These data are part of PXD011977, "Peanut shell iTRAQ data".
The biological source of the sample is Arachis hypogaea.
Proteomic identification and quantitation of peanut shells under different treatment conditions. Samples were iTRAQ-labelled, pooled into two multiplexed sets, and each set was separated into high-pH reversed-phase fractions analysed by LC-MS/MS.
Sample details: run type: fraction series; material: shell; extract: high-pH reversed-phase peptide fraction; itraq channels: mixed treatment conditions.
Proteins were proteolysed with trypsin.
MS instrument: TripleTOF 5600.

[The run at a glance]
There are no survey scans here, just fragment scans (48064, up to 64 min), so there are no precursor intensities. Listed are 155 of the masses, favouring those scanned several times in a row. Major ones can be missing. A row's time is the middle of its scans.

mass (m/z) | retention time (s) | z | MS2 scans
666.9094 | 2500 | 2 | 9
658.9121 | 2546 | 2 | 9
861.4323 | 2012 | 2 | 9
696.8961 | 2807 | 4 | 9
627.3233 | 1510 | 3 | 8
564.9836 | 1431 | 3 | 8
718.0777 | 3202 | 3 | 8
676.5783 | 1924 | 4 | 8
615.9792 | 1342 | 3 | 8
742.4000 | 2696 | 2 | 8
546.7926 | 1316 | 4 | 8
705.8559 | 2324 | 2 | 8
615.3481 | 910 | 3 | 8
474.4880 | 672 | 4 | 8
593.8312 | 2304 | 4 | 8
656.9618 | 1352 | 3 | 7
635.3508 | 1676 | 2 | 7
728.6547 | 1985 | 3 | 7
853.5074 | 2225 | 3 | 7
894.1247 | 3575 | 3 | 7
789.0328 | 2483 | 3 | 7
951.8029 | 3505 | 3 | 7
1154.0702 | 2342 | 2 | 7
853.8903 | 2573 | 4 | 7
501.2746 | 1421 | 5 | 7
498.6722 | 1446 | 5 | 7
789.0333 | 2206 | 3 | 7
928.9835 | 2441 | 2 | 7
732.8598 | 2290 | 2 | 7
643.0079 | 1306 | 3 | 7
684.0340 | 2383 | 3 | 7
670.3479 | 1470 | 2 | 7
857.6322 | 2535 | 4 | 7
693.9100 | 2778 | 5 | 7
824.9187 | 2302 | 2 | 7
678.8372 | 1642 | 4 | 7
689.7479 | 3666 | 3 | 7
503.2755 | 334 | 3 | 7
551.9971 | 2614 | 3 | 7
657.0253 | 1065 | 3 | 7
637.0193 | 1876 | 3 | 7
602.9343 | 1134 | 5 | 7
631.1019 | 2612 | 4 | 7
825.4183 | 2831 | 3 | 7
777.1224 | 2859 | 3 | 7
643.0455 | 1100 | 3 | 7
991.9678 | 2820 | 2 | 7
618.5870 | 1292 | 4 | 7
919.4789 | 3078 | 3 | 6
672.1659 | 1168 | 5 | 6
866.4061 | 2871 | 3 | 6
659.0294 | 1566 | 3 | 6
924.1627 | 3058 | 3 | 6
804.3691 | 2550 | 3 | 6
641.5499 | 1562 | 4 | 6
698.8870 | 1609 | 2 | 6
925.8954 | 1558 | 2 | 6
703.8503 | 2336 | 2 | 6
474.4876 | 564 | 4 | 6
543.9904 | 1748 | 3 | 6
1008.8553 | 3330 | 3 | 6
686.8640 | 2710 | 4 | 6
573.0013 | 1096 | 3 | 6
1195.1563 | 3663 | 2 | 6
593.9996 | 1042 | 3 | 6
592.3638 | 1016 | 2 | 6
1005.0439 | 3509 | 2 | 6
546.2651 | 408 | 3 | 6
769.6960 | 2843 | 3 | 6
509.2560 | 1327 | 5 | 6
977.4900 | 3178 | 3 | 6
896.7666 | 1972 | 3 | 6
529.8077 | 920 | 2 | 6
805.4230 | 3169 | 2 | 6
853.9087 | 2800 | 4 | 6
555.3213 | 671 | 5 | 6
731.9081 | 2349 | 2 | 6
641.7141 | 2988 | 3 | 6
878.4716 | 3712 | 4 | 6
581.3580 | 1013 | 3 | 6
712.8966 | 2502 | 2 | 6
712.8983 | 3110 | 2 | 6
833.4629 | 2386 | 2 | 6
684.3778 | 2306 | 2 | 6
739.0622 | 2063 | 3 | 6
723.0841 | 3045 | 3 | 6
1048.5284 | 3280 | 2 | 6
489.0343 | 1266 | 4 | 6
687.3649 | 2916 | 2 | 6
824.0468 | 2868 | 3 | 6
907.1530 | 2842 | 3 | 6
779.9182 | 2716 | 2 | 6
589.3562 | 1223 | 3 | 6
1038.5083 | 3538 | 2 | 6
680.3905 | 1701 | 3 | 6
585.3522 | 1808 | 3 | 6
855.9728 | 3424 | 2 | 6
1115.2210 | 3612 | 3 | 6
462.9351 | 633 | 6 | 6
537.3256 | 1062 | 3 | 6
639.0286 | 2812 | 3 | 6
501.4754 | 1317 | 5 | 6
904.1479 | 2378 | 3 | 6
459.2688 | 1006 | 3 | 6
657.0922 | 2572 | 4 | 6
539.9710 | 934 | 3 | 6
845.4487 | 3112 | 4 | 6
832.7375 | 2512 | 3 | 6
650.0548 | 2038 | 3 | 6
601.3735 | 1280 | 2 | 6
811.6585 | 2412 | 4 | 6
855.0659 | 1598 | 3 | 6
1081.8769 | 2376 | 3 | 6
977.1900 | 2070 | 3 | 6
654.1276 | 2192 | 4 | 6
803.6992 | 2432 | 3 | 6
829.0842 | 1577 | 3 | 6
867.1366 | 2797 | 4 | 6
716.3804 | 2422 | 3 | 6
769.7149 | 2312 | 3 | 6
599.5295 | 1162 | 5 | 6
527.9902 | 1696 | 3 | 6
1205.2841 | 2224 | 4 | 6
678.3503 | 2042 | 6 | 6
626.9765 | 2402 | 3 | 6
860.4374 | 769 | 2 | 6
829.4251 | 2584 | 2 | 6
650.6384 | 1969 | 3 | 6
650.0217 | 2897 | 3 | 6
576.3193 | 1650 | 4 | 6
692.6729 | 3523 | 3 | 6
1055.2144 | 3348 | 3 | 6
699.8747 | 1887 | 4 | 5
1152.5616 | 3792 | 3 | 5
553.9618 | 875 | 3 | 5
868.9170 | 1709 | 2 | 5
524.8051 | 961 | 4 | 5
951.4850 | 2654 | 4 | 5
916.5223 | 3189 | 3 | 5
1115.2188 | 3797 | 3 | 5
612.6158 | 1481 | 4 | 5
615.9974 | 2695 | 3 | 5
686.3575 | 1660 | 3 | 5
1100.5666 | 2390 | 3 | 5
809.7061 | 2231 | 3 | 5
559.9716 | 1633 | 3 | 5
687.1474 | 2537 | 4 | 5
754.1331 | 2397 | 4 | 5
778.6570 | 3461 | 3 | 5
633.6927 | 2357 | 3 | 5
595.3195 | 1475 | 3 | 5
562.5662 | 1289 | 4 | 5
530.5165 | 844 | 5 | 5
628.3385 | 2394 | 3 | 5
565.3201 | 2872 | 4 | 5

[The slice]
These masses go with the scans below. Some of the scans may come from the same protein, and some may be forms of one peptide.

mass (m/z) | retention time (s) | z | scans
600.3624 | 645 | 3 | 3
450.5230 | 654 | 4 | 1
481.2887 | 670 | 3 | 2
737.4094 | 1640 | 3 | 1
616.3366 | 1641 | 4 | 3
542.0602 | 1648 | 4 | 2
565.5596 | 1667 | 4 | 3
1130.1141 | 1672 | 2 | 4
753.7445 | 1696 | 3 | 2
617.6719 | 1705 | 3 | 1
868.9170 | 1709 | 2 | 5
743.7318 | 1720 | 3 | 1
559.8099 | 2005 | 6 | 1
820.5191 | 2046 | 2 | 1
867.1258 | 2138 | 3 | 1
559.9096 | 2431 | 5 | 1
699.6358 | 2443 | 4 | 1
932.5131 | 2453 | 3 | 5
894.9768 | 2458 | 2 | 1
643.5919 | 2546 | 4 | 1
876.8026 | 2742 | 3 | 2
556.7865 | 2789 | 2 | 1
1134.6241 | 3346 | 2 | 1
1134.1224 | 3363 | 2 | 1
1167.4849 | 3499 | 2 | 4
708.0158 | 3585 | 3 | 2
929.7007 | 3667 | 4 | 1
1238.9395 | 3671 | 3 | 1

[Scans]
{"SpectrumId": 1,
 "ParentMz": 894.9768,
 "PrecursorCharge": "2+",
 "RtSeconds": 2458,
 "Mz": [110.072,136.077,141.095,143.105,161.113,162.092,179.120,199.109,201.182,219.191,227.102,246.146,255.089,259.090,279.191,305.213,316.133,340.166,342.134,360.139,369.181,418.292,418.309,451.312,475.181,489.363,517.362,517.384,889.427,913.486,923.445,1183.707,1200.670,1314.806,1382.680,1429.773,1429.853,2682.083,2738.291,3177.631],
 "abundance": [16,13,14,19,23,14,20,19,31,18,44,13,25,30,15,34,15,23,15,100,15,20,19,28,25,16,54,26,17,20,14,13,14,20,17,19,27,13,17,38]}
Candidates, best first:
  [iTRAQ8plex]-LVPSGTAASLLDPED (60%)
  something else (40%)
Assigned peaks:
305.213 → cleaved tag
342.134 → y(3)-H2O
360.139 → y(3)
418.292 → b(1)
489.363 → a(2)
517.362 → b(2)
1183.707 → b(10)-H2O
1314.806 → b(11)

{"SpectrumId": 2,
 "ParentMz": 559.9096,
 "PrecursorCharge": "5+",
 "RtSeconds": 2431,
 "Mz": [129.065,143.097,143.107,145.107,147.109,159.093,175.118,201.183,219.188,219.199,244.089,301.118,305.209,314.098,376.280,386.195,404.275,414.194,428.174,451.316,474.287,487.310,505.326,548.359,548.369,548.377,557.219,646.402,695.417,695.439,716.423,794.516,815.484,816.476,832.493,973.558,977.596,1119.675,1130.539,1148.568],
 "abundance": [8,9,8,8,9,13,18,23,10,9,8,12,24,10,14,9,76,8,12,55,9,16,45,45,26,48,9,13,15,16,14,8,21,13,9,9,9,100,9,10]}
Candidates, best first:
  [iTRAQ8plex]-VTPSGADESVEIGAGDLVVFPK[iTRAQ8plex] (90%)
Assigned peaks:
305.209 → cleaved tag
376.280 → a(1)
404.275 → b(1)
428.174 → internal-PSGAD
451.316 → y(1)
505.326 → b(2)
548.369 → y(2)
557.219 → internal-PSGADE
695.439 → y(3)
1148.568 → b(9)

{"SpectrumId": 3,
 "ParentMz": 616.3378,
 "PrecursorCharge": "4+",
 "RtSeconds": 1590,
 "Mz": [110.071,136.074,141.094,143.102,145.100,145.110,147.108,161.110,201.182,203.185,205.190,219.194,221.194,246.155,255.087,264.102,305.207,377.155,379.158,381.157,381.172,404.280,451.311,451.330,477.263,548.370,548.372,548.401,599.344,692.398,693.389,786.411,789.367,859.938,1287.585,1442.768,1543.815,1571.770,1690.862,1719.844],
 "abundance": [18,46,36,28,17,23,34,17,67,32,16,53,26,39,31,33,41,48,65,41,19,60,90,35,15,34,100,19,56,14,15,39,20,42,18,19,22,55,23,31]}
Candidates, best first:
  [iTRAQ8plex]-VYTDSTSIRDEFPVPK[iTRAQ8plex] (90%)
Assigned peaks:
136.074 → Imm-Y
404.280 → b(1)
451.311 → y(1)
548.370 → y(2)
786.411 → b(11)++
859.938 → b(12)++
1442.768 → b(10)
1571.770 → b(11)

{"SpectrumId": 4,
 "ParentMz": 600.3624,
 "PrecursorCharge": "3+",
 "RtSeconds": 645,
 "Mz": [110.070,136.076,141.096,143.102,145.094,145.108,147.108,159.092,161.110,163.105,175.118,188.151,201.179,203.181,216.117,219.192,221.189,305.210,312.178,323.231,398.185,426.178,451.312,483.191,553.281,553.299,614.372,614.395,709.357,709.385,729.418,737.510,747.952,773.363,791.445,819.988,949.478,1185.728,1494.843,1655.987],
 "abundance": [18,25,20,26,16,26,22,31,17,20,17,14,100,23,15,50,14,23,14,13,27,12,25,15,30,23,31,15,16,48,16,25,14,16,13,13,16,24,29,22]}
Candidates, best first:
  [iTRAQ8plex]-K[iTRAQ8plex]LGYDYK[iTRAQ8plex] (99%)
Assigned peaks:
136.076 → Imm-Y
305.210 → cleaved tag
451.312 → y(1)
614.372 → y(2)
729.418 → y(3)
737.510 → b(1)
949.478 → y(5)
1185.728 → b(5)

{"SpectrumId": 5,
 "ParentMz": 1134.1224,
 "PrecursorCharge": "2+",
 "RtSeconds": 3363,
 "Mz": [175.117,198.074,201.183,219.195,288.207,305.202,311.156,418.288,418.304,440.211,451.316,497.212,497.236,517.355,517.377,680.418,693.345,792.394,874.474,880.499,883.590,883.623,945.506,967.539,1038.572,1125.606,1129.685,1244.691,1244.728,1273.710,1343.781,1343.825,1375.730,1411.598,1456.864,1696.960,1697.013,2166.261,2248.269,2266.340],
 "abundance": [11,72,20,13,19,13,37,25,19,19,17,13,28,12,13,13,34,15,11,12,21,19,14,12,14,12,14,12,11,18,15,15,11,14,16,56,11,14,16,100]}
Candidates, best first:
  [iTRAQ8plex]-LVYEANPLSFIVEQAGGR (90%)
Assigned peaks:
175.117 → y(1)
418.304 → b(1)
517.355 → b(2)
680.418 → b(3)
880.499 → b(5)
1125.606 → precursor-NH3++
1273.710 → y(12)

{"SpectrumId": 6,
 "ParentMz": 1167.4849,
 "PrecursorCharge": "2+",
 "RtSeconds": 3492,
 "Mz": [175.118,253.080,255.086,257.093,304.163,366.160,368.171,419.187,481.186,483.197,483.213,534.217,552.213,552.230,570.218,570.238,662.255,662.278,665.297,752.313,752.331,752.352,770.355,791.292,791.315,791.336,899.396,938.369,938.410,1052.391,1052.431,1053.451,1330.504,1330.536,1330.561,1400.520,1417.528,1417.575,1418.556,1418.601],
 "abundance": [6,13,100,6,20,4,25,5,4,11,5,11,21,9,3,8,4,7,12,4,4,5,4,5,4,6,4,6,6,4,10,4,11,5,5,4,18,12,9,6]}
Candidates, best first: unknown

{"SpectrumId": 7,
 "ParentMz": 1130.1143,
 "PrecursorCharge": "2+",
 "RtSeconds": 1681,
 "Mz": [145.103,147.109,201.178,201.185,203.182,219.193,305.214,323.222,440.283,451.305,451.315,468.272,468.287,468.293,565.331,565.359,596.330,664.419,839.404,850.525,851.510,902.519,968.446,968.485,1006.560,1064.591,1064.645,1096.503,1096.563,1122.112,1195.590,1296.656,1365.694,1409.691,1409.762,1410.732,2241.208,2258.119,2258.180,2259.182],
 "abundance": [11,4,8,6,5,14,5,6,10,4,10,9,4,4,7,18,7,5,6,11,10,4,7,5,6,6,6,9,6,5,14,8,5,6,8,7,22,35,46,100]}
Candidates, best first:
  [iTRAQ8plex]-YQQDEQVTLWVNK[iTRAQ8plex] (99%)
Assigned peaks:
440.283 → a(1)
451.315 → y(1)
468.272 → b(1)
565.359 → y(2)
596.330 → b(2)
664.419 → y(3)
839.404 → b(4)
850.525 → y(4)
968.446 → b(5)
1064.645 → y(6)
1096.503 → b(6)
1195.590 → b(7)
1296.656 → b(8)
1409.691 → b(9)

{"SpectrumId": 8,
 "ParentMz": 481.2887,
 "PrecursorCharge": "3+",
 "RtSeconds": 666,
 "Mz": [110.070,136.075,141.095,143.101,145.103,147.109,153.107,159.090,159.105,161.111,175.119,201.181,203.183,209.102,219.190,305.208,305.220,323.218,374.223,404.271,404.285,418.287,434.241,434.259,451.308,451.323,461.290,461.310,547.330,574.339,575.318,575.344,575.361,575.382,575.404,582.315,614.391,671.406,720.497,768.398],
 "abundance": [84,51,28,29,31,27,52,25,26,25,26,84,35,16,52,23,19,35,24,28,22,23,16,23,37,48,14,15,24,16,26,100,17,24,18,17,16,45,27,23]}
Candidates, best first:
  [iTRAQ8plex]-VGNPVGYK[iTRAQ8plex] (99%)
Assigned peaks:
136.075 → Imm-Y
404.285 → b(1)
434.259 → y(5)++
451.323 → y(1)
461.310 → b(2)
575.344 → b(3)
614.391 → y(2)
671.406 → y(3)

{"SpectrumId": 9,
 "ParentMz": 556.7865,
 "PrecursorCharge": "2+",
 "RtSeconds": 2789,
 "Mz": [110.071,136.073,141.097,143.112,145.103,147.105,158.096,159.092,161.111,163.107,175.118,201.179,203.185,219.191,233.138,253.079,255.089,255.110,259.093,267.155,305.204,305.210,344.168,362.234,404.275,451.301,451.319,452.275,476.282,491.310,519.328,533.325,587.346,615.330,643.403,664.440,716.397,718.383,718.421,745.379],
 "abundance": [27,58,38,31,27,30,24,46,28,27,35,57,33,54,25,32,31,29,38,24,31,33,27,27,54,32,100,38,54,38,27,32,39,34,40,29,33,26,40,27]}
Candidates, best first: unknown

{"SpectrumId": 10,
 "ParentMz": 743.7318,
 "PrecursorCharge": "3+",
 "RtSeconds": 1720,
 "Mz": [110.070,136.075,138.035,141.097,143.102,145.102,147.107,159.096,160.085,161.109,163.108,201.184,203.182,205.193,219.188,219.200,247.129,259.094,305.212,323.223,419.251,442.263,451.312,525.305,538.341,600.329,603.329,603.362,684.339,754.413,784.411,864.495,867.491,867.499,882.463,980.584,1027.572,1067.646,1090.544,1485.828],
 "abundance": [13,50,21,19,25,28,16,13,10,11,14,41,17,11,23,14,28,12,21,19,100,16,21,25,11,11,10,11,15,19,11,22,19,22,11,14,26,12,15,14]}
Candidates, best first:
  [iTRAQ8plex]-NPSWNSVLYN[Deamidated]GAGK[iTRAQ8plex]I (30%)
  something else (70%)
Assigned peaks:
136.075 → Imm-Y
305.212 → cleaved tag
419.251 → b(1)
603.329 → b(3)
864.495 → y(6)
1027.572 → y(7)

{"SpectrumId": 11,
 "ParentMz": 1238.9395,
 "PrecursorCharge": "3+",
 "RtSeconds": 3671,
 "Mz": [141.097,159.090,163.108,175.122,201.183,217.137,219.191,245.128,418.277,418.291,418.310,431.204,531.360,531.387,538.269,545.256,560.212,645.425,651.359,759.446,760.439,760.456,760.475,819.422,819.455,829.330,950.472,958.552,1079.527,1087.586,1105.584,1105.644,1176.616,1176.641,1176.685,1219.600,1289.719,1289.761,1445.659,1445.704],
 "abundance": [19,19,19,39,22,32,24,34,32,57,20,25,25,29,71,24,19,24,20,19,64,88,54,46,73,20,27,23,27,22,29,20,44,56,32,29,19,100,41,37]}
Candidates, best first:
  [iTRAQ8plex]-LINDPTFALPFWNWDAPEGM[Oxidation]EMPAIFTDR (85%)
  something else (15%)
Assigned peaks:
159.090 → Imm-W
175.122 → y(1)
217.137 → internal-PF-CO
245.128 → internal-PF
418.291 → b(1)
531.387 → b(2)
538.269 → y(4)
545.256 → internal-PFWN
645.425 → b(3)
760.456 → b(4)
819.422 → y(7)
950.472 → y(8)
958.552 → b(6)
1079.527 → y(9)
1176.641 → b(8)
1289.761 → b(9)

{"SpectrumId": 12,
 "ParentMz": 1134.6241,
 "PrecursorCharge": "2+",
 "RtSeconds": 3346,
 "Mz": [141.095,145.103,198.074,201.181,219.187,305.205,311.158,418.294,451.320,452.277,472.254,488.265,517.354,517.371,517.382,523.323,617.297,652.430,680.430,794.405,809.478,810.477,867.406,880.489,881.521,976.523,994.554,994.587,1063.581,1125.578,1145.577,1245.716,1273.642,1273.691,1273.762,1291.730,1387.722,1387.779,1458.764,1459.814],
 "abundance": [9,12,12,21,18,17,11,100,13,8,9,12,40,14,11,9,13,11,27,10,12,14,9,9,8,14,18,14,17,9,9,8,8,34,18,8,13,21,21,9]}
Candidates, best first:
  [iTRAQ8plex]-LVYEANPLSFIVEQAGGR with an M+1 precursor (99%)
Assigned peaks:
418.294 → b(1)
488.265 → y(5)
517.371 → b(2)
617.297 → y(6)
652.430 → a(3)
680.430 → b(3)
794.405 → y(15)++
809.478 → b(4)
810.477 → b(4) M+1
976.523 → y(9)
994.554 → b(6)
1273.691 → y(12)
1291.730 → b(9)
1387.722 → y(13)
1458.764 → y(14)

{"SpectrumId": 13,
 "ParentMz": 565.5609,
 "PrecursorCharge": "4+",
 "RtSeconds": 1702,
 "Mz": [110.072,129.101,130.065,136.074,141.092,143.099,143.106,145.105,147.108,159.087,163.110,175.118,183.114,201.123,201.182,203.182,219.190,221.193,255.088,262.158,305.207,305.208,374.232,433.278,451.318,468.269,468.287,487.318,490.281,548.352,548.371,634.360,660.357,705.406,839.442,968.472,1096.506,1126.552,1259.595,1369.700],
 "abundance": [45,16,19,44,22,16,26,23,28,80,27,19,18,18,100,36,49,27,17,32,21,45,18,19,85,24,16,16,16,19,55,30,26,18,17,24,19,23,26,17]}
The same neutral mass as scan 7, in a different charge state and at about the same time. Shared peaks include that scan's b(1), b(6) and y(1).
Candidates, best first:
  [iTRAQ8plex]-YQQDEQVTLWVNK[iTRAQ8plex] (90%)
Assigned peaks:
136.074 → Imm-Y
451.318 → y(1)
468.269 → b(1)
968.472 → b(5)
1096.506 → b(6)

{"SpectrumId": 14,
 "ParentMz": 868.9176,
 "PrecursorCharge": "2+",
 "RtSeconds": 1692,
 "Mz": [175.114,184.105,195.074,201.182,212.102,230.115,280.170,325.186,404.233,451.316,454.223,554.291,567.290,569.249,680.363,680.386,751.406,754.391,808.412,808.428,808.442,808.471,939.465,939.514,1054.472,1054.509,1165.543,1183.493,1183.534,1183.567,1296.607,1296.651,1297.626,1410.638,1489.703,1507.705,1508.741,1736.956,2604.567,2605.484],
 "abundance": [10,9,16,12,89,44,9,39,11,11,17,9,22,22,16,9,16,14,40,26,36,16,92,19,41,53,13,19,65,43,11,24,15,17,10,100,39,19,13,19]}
Candidates, best first:
  TQPNIEDMGALYSAAR (99%)
Assigned peaks:
212.102 → b(2)-H2O
230.115 → b(2)
325.186 → internal-PNI
404.233 → y(4)
554.291 → b(5)
567.290 → y(5)
680.363 → y(6)
751.406 → y(7)
808.428 → y(8)
939.465 → y(9)
1054.509 → y(10)
1165.543 → y(11)-H2O
1183.534 → y(11)
1296.607 → y(12)
1489.703 → y(14)-H2O
1507.705 → y(14)

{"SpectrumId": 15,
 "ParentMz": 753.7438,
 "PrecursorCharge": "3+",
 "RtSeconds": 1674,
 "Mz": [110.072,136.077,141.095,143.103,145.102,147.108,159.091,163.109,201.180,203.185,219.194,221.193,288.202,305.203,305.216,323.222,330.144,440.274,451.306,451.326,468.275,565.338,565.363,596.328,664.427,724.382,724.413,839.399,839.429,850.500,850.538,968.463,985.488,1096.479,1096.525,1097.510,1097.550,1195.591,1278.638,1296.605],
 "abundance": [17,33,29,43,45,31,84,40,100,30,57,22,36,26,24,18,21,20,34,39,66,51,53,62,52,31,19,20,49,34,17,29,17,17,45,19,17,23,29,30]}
The same neutral mass as scan 7, in a different charge state and at about the same time. Shared peaks include that scan's b(1), b(2), b(5), b(6), b(7), y(1), y(2) and y(3).
Candidates, best first:
  [iTRAQ8plex]-YQQDEQVTLWVNK[iTRAQ8plex] (99%)
Assigned peaks:
136.077 → Imm-Y
159.091 → Imm-W
440.274 → a(1)
451.326 → y(1)
468.275 → b(1)
565.363 → y(2)
596.328 → b(2)
664.427 → y(3)
724.382 → b(3)
839.429 → b(4)
850.500 → y(4)
968.463 → b(5)
1096.525 → b(6)
1195.591 → b(7)
1278.638 → b(8)-H2O

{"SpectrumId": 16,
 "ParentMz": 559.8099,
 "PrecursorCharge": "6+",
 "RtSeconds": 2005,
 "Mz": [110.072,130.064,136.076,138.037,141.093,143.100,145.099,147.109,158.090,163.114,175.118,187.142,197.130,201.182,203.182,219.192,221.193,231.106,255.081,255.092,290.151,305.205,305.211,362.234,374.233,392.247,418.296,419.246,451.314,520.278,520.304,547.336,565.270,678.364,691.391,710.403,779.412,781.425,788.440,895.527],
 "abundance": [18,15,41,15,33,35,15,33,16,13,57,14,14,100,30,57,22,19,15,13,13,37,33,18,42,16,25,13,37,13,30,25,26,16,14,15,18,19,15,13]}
Candidates, best first:
  [iTRAQ8plex]-SQLEK[iTRAQ8plex]DEK[iTRAQ8plex]EESLVFTLQFDR (90%)
Assigned peaks:
158.090 → y(1)-NH3
175.118 → y(1)
290.151 → y(2)
392.247 → b(1)
520.304 → b(2)
565.270 → y(4)
678.364 → y(5)
710.403 → b(10)+++
779.412 → y(6)

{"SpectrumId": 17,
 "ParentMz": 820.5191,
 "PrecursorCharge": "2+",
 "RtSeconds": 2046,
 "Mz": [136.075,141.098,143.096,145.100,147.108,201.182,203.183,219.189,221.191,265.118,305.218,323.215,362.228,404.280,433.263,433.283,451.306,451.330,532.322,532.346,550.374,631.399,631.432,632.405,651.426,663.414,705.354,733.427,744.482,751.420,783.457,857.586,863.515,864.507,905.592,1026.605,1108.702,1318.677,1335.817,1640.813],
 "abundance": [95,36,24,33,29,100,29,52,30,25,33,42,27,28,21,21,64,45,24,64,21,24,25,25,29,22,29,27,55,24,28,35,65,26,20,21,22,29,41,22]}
Candidates, best first:
  [iTRAQ8plex]-GAVVLIFANK[iTRAQ8plex] (99%)
Assigned peaks:
362.228 → b(1)
433.263 → b(2)
451.306 → y(1)
532.346 → b(3)
631.399 → b(4)
744.482 → b(5)
783.457 → y(4)
857.586 → b(6)
1108.702 → y(7)

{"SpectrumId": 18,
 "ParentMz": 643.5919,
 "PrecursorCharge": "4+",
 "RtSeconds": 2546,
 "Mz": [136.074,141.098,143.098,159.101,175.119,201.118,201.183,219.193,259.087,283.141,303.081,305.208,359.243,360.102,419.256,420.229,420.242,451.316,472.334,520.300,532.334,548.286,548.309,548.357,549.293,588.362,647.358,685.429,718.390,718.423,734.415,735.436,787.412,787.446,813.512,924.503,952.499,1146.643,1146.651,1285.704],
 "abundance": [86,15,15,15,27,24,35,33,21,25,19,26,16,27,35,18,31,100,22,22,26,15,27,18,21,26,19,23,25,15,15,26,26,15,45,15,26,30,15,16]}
Candidates, best first:
  [iTRAQ8plex]-DQIGSFYYFPSLNFHK[iTRAQ8plex] (90%)
Assigned peaks:
136.074 → Imm-Y
305.208 → cleaved tag
420.242 → b(1)
451.316 → y(1)
520.300 → a(2)
548.286 → b(2)
588.362 → y(2)
647.358 → y(8)++
718.390 → b(4)
718.423 → y(3)-NH3
735.436 → y(3)
787.412 → b(5)-H2O
924.503 → a(6)
952.499 → b(6)
1146.651 → y(7)

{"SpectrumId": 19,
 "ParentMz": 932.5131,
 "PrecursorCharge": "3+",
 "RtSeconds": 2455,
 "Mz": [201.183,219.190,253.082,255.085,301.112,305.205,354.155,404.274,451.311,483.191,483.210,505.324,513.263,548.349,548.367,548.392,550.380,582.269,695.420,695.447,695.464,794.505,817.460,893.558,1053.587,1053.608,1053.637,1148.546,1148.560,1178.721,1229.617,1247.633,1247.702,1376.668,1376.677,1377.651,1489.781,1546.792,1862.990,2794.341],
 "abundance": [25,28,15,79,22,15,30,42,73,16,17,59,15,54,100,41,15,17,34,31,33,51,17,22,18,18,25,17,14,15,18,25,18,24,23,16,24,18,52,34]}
The same neutral mass as scan 2, at another charge and at about the same time. The peaks in common include that scan's b(1), b(2), b(9), y(1), y(2) and y(3).
Candidates, best first:
  [iTRAQ8plex]-VTPSGADESVEIGAGDLVVFPK[iTRAQ8plex] (99%)
Assigned peaks:
301.112 → internal-GAGD
404.274 → b(1)
451.311 → y(1)
505.324 → b(2)
548.367 → y(2)
695.447 → y(3)
794.505 → y(4)
817.460 → b(6)
893.558 → y(5)
1148.560 → b(9)
1178.721 → y(8)
1229.617 → b(10)-H2O
1247.633 → b(10)
1376.677 → b(11)
1489.781 → b(12)
1546.792 → b(13)

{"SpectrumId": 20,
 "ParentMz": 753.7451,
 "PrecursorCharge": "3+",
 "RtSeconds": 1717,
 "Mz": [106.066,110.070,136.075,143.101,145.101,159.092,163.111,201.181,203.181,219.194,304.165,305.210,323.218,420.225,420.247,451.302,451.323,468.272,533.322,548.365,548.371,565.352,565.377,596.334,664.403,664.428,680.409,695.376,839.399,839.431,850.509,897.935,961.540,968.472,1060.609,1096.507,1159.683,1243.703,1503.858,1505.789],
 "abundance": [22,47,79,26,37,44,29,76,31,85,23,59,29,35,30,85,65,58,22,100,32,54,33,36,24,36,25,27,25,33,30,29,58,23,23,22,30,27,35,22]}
Same neutral mass as scan 7, at another charge. Shared peaks include that scan's b(1), b(2), b(6), y(1), y(2), y(3) and y(4).
Candidates, best first:
  [iTRAQ8plex]-YQQDEQVTLWVNK[iTRAQ8plex] (99%)
Assigned peaks:
136.075 → Imm-Y
159.092 → Imm-W
305.210 → cleaved tag
451.323 → y(1)
468.272 → b(1)
565.352 → y(2)
596.334 → b(2)
664.428 → y(3)
839.431 → b(4)
850.509 → y(4)
968.472 → b(5)
1096.507 → b(6)

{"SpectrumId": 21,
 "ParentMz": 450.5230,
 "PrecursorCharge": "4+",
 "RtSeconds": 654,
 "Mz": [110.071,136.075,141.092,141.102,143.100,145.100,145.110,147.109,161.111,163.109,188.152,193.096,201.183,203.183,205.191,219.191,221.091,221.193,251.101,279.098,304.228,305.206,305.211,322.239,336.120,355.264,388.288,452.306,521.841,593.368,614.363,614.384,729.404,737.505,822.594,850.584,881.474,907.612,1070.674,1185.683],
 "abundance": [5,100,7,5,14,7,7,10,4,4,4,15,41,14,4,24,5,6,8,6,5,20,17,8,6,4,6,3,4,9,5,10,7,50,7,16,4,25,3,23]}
Same neutral mass as scan 4, in a different charge state and at about the same time. Shared peaks include that scan's b(1), y(2) and y(3).
Candidates, best first:
  [iTRAQ8plex]-K[iTRAQ8plex]LGYDYK[iTRAQ8plex] (95%)
Assigned peaks:
136.075 → Imm-Y
193.096 → internal-GY-CO
221.091 → internal-GY
251.101 → internal-YD-CO
279.098 → internal-YD
305.211 → cleaved tag
593.368 → b(5)++
614.384 → y(2)
729.404 → y(3)
737.505 → b(1)
822.594 → a(2)
850.584 → b(2)
907.612 → b(3)
1070.674 → b(4)
1185.683 → b(5)

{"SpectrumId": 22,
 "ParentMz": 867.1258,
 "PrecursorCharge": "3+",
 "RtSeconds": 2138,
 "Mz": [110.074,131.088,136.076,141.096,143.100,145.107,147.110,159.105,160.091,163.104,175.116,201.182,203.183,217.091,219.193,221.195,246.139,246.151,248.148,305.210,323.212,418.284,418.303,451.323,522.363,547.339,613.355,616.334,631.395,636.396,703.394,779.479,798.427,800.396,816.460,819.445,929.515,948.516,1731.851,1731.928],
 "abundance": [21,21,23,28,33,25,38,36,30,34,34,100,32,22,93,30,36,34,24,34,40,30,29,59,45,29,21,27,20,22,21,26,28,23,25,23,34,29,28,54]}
Candidates, best first:
  [iTRAQ8plex]-SHSLSIIPTC[Carbamidomethyl]SYVSETFLPR with an M+1 precursor (45%)
  something else (55%)
Assigned peaks:
110.074 → Imm-H
136.076 → Imm-Y
175.116 → y(1)
616.334 → b(3)
798.427 → b(5)-H2O
816.460 → b(5)
948.516 → y(8)
1731.928 → b(13)-H2O

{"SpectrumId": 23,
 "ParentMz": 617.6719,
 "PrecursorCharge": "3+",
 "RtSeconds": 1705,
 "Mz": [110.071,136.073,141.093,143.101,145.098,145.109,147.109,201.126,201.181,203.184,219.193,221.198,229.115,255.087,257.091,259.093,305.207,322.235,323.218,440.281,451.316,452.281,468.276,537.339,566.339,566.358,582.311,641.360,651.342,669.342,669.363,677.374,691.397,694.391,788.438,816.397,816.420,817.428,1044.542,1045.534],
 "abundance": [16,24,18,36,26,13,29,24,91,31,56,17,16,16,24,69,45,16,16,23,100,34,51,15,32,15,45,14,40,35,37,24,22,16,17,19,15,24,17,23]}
Candidates, best first:
  [iTRAQ8plex]-YNSFIDLQDK[iTRAQ8plex] (99%)
Assigned peaks:
136.073 → Imm-Y
440.281 → a(1)
451.316 → y(1)
468.276 → b(1)
566.339 → y(2)
582.311 → b(2)
641.360 → a(3)
651.342 → b(3)-H2O
669.342 → b(3)
677.374 → y(3)-NH3
694.391 → y(3)
816.420 → b(4)
1044.542 → b(6)

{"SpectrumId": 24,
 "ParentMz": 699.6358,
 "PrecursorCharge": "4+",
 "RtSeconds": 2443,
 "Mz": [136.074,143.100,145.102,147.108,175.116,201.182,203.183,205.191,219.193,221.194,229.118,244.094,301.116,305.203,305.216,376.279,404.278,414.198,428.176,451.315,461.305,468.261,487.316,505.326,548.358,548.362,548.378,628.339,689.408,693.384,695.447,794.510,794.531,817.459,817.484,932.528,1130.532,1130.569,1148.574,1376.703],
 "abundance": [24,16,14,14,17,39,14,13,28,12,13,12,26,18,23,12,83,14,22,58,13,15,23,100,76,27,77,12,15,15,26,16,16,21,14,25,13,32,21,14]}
Same neutral mass as scan 2, at another charge and at about the same time. Recurring here: that scan's b(1), b(2), b(9), y(1), y(2) and y(3).
Candidates, best first:
  [iTRAQ8plex]-VTPSGADESVEIGAGDLVVFPK[iTRAQ8plex] (99%)
Assigned peaks:
229.118 → internal-VE
244.094 → internal-GAD
301.116 → internal-GAGD
305.216 → cleaved tag
376.279 → a(1)
404.278 → b(1)
428.176 → internal-PSGAD
451.315 → y(1)
487.316 → b(2)-H2O
505.326 → b(2)
548.378 → y(2)
689.408 → b(4)
695.447 → y(3)
794.510 → y(4)
817.484 → b(6)
932.528 → y(15)++
1130.569 → b(9)-H2O
1148.574 → b(9)
1376.703 → b(11)

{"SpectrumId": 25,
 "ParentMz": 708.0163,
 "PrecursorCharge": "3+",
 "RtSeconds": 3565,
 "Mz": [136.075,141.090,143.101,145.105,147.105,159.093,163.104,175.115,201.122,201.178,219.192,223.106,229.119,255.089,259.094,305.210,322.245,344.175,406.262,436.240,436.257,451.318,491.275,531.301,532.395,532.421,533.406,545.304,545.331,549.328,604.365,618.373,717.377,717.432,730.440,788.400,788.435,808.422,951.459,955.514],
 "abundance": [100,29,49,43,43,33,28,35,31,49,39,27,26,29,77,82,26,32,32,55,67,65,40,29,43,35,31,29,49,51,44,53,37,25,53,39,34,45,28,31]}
Candidates, best first:
  [iTRAQ8plex]-MIC[Carbamidomethyl]VFESYAGDIAWR (99%)
Assigned peaks:
136.075 → Imm-Y
159.093 → Imm-W
175.115 → y(1)
305.210 → cleaved tag
344.175 → y(2)-NH3
436.257 → b(1)
549.328 → b(2)
717.377 → y(6)
788.400 → y(7)
808.422 → b(4)
951.459 → y(8)
955.514 → b(5)

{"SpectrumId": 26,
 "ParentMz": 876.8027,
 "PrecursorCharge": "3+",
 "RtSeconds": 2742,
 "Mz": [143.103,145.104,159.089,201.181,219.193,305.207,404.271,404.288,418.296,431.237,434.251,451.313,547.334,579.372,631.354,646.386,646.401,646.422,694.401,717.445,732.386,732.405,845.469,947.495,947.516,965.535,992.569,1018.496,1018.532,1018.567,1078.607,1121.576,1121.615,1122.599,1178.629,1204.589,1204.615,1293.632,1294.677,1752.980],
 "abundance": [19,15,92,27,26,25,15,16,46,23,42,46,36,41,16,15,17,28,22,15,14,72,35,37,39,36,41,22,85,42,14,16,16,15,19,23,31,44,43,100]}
Candidates, best first:
  [iTRAQ8plex]-IFEVGDISVLDDNNDVGAK[iTRAQ8plex] (90%)
Assigned peaks:
418.296 → b(1)
451.313 → y(1)
579.372 → y(3)
694.401 → b(3)
732.386 → y(11)++
947.516 → b(6)-H2O
965.535 → b(6)
1078.607 → b(7)

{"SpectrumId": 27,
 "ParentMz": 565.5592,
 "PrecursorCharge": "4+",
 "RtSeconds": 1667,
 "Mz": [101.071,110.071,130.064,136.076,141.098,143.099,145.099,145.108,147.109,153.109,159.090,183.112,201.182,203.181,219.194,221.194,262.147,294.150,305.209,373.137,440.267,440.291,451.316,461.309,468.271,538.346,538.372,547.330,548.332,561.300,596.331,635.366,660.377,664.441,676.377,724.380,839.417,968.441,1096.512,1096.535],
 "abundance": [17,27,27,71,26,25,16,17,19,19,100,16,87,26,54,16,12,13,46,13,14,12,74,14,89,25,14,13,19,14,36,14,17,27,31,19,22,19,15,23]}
The same neutral mass as scan 15, at another charge and at about the same time. Recurring here: scan 15's b(1), b(2), b(3), b(4), b(5), b(6) and y(1).
Candidates, best first:
  [iTRAQ8plex]-YQQDEQVTLWVNK[iTRAQ8plex] (99%)
Assigned peaks:
101.071 → Imm-Q
136.076 → Imm-Y
159.090 → Imm-W
305.209 → cleaved tag
451.316 → y(1)
468.271 → b(1)
548.332 → y(2)-NH3
561.300 → precursor-NH3++++
596.331 → b(2)
724.380 → b(3)
839.417 → b(4)
968.441 → b(5)
1096.512 → b(6)

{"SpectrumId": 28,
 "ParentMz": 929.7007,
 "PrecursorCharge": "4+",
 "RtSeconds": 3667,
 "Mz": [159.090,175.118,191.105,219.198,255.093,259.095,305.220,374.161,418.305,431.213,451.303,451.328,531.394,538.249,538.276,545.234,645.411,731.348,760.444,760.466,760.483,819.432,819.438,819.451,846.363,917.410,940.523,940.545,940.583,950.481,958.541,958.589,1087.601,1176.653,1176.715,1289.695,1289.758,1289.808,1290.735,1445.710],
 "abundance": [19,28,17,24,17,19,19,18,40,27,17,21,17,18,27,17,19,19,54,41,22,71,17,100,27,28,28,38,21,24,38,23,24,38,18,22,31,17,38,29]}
Candidates, best first:
  [iTRAQ8plex]-LINDPTFALPFWNWDAPEGM[Oxidation]EMPAIFTDR with an M+1 precursor (70%)
  [iTRAQ8plex]-LINDPTFALPFWN[Deamidated]WDAPEGM[Oxidation]EMPAIFTDR (10%)
  [iTRAQ8plex]-LINDPTFALPFWNWDAPEGMEM[Oxidation]PAIFTDR with an M+1 precursor (5%)
Assigned peaks, assuming the first:
159.090 → Imm-W
175.118 → y(1)
374.161 → y(3)-NH3
645.411 → b(3)
760.444 → b(4)
819.438 → y(7)
940.545 → b(6)-H2O
950.481 → y(8)
958.541 → b(6)
1087.601 → b(7)-H2O
1176.653 → b(8)
1289.758 → b(9)

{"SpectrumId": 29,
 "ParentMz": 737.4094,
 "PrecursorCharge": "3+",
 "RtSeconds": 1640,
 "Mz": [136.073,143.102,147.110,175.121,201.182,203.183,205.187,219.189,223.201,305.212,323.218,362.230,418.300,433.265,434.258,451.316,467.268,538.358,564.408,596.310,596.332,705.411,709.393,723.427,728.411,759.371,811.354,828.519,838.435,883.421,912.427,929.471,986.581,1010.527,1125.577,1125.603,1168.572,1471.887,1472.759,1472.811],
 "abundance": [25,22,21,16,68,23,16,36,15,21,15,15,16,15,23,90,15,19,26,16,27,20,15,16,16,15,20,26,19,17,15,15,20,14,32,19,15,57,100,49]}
Candidates, best first:
  [iTRAQ8plex]-GAYITEADVGTYTIK[iTRAQ8plex] (99%)
Assigned peaks:
136.073 → Imm-Y
305.212 → cleaved tag
362.230 → b(1)
433.265 → b(2)
451.316 → y(1)
564.408 → y(2)
596.332 → b(3)
828.519 → y(4)
986.581 → y(6)
1010.527 → b(7)
1125.577 → b(8)

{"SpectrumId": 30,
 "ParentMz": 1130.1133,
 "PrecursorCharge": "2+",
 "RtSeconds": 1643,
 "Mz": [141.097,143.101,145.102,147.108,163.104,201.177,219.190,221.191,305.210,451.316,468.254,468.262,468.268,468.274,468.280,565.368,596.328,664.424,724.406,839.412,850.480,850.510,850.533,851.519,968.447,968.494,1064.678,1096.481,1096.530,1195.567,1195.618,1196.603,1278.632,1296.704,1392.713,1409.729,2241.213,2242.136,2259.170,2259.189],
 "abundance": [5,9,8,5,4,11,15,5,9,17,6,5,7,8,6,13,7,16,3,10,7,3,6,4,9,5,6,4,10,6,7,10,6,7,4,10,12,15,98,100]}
The same neutral mass as scan 20, in a different charge state. Recurring here: that scan's b(1), b(2), b(4), b(6), y(1), y(3) and y(4).
Candidates, best first:
  [iTRAQ8plex]-YQQDEQVTLWVNK[iTRAQ8plex] (99%)
Assigned peaks:
305.210 → cleaved tag
451.316 → y(1)
468.274 → b(1)
565.368 → y(2)
596.328 → b(2)
664.424 → y(3)
724.406 → b(3)
839.412 → b(4)
850.510 → y(4)
968.447 → b(5)
1096.530 → b(6)
1195.567 → b(7)
1278.632 → b(8)-H2O
1392.713 → b(9)-NH3
1409.729 → b(9)

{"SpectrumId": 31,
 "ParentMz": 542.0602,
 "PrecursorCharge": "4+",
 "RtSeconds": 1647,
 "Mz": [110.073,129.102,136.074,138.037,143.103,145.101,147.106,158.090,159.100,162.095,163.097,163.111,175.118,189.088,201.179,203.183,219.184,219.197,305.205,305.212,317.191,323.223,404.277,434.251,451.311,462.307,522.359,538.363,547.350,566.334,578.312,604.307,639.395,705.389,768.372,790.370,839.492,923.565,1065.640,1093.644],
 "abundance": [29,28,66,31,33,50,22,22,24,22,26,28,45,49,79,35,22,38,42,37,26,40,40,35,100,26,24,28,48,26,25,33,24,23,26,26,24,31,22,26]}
Candidates, best first:
  [iTRAQ8plex]-K[iTRAQ8plex]ADIGIAVANATDAAR (40%)
  something else (60%)
Assigned peaks:
158.090 → y(1)-NH3
159.100 → y(3)++
175.118 → y(1)
305.212 → cleaved tag
317.191 → y(3)
547.350 → b(5)++
604.307 → y(6)
639.395 → b(7)++
923.565 → b(3)

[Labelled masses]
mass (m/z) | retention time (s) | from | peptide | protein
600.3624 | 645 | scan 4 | [iTRAQ8plex]-K[iTRAQ8plex]LGYDYK[iTRAQ8plex] | Tyrosinase copper-binding domain-containing protein (A0A445DP80)
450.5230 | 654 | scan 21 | [iTRAQ8plex]-K[iTRAQ8plex]LGYDYK[iTRAQ8plex] | Tyrosinase copper-binding domain-containing protein (A0A445DP80)
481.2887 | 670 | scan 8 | [iTRAQ8plex]-VGNPVGYK[iTRAQ8plex] | Amine oxidase (A0A445BZ60)
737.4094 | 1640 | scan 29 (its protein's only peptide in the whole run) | [iTRAQ8plex]-GAYITEADVGTYTIK[iTRAQ8plex] | NmrA-like domain-containing protein (A0A444Z9I7) (rests on one peptide)
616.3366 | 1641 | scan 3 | [iTRAQ8plex]-VYTDSTSIRDEFPVPK[iTRAQ8plex] | L-ascorbate oxidase (A0A445BRK8)
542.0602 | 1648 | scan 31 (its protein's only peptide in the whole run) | [iTRAQ8plex]-K[iTRAQ8plex]ADIGIAVANATDAAR (only a guess) | Uncharacterized protein (A0A445ACU6), if the peptide is right (rests on one peptide)
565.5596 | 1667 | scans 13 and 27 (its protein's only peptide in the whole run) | [iTRAQ8plex]-YQQDEQVTLWVNK[iTRAQ8plex] | Transmembrane 9 superfamily member (A0A445DN75) (rests on one peptide)
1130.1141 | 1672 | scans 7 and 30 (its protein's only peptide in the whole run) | [iTRAQ8plex]-YQQDEQVTLWVNK[iTRAQ8plex] | Transmembrane 9 superfamily member (A0A445DN75) (rests on one peptide)
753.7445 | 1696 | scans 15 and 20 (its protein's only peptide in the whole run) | [iTRAQ8plex]-YQQDEQVTLWVNK[iTRAQ8plex] | Transmembrane 9 superfamily member (A0A445DN75) (rests on one peptide)
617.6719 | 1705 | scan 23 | [iTRAQ8plex]-YNSFIDLQDK[iTRAQ8plex] | phenylalanine--tRNA ligase (A0A445EJS6)
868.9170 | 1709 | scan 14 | TQPNIEDMGALYSAAR | Tyrosinase copper-binding domain-containing protein (A0A445DP80)
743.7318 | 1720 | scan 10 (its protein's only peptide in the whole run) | [iTRAQ8plex]-NPSWNSVLYN[Deamidated]GAGK[iTRAQ8plex]I (only a guess) | N-acetyltransferase domain-containing protein (A0A445BSY9), if the peptide is right (rests on one peptide)
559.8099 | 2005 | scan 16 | [iTRAQ8plex]-SQLEK[iTRAQ8plex]DEK[iTRAQ8plex]EESLVFTLQFDR | Tyrosinase copper-binding domain-containing protein (A0A445DP80)
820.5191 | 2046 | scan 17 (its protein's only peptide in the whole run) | [iTRAQ8plex]-GAVVLIFANK[iTRAQ8plex] | ADP-ribosylation factor (A0A445AV70) (rests on one peptide)
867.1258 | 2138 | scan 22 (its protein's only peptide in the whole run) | [iTRAQ8plex]-SHSLSIIPTC[Carbamidomethyl]SYVSETFLPR with an M+1 precursor (only a guess) | N-acetyltransferase domain-containing protein (A0A445BSY9), if the peptide is right (rests on one peptide)
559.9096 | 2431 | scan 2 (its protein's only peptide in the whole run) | [iTRAQ8plex]-VTPSGADESVEIGAGDLVVFPK[iTRAQ8plex] | (S)-ureidoglycine aminohydrolase cupin domain-containing protein (A0A445BIS6) (rests on one peptide)
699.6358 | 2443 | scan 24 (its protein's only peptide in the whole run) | [iTRAQ8plex]-VTPSGADESVEIGAGDLVVFPK[iTRAQ8plex] | (S)-ureidoglycine aminohydrolase cupin domain-containing protein (A0A445BIS6) (rests on one peptide)
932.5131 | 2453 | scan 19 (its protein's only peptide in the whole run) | [iTRAQ8plex]-VTPSGADESVEIGAGDLVVFPK[iTRAQ8plex] | (S)-ureidoglycine aminohydrolase cupin domain-containing protein (A0A445BIS6) (rests on one peptide)
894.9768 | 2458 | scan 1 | [iTRAQ8plex]-LVPSGTAASLLDPED (uncertain) | a variant or close relative of Amine oxidase (A0A445BZ60), if the peptide is right
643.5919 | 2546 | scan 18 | [iTRAQ8plex]-DQIGSFYYFPSLNFHK[iTRAQ8plex] | L-ascorbate oxidase (A0A445BRK8)
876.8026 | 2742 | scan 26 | [iTRAQ8plex]-IFEVGDISVLDDNNDVGAK[iTRAQ8plex] | phenylalanine--tRNA ligase (A0A445EJS6)
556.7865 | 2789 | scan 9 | unknown | -
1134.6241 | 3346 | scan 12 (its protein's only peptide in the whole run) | [iTRAQ8plex]-LVYEANPLSFIVEQAGGR with an M+1 precursor | fructose-bisphosphatase (A0A444ZWW0) (rests on one peptide)
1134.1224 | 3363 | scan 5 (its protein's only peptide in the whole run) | [iTRAQ8plex]-LVYEANPLSFIVEQAGGR | fructose-bisphosphatase (A0A444ZWW0) (rests on one peptide)
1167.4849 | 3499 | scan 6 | unknown | -
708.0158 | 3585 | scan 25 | [iTRAQ8plex]-MIC[Carbamidomethyl]VFESYAGDIAWR | Amine oxidase (A0A445BZ60)
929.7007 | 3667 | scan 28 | [iTRAQ8plex]-LINDPTFALPFWNWDAPEGM[Oxidation]EMPAIFTDR with an M+1 precursor (modification uncertain) | Tyrosinase copper-binding domain-containing protein (A0A445DP80)
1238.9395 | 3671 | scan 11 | [iTRAQ8plex]-LINDPTFALPFWNWDAPEGM[Oxidation]EMPAIFTDR | Tyrosinase copper-binding domain-containing protein (A0A445DP80)

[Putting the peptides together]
- Scans 3 and 18: 2 peptides of L-ascorbate oxidase (Ahy_A08g037718, A0A445BRK8). These scans cover residues 126-141 and 541-556 of its 572 residues.
- Scans 4, 11, 14, 16, 21 and 28: 4 peptides of Tyrosinase copper-binding domain-containing protein (Ahy_A03g010959, A0A445DP80). These scans cover residues 209-237, 331-346, 404-410 and 461-480 of its 573 residues.
- Scans 8 and 25: 2 peptides of Amine oxidase (Ahy_A08g040399, A0A445BZ60). These scans cover residues 423-437 and 601-608 of its 737 residues. Scan 1 may belong here too.
- Scans 23 and 26: 2 peptides of phenylalanine--tRNA ligase (Ahy_A01g000278, A0A445EJS6). These scans cover residues 139-148 and 497-515 of its 614 residues.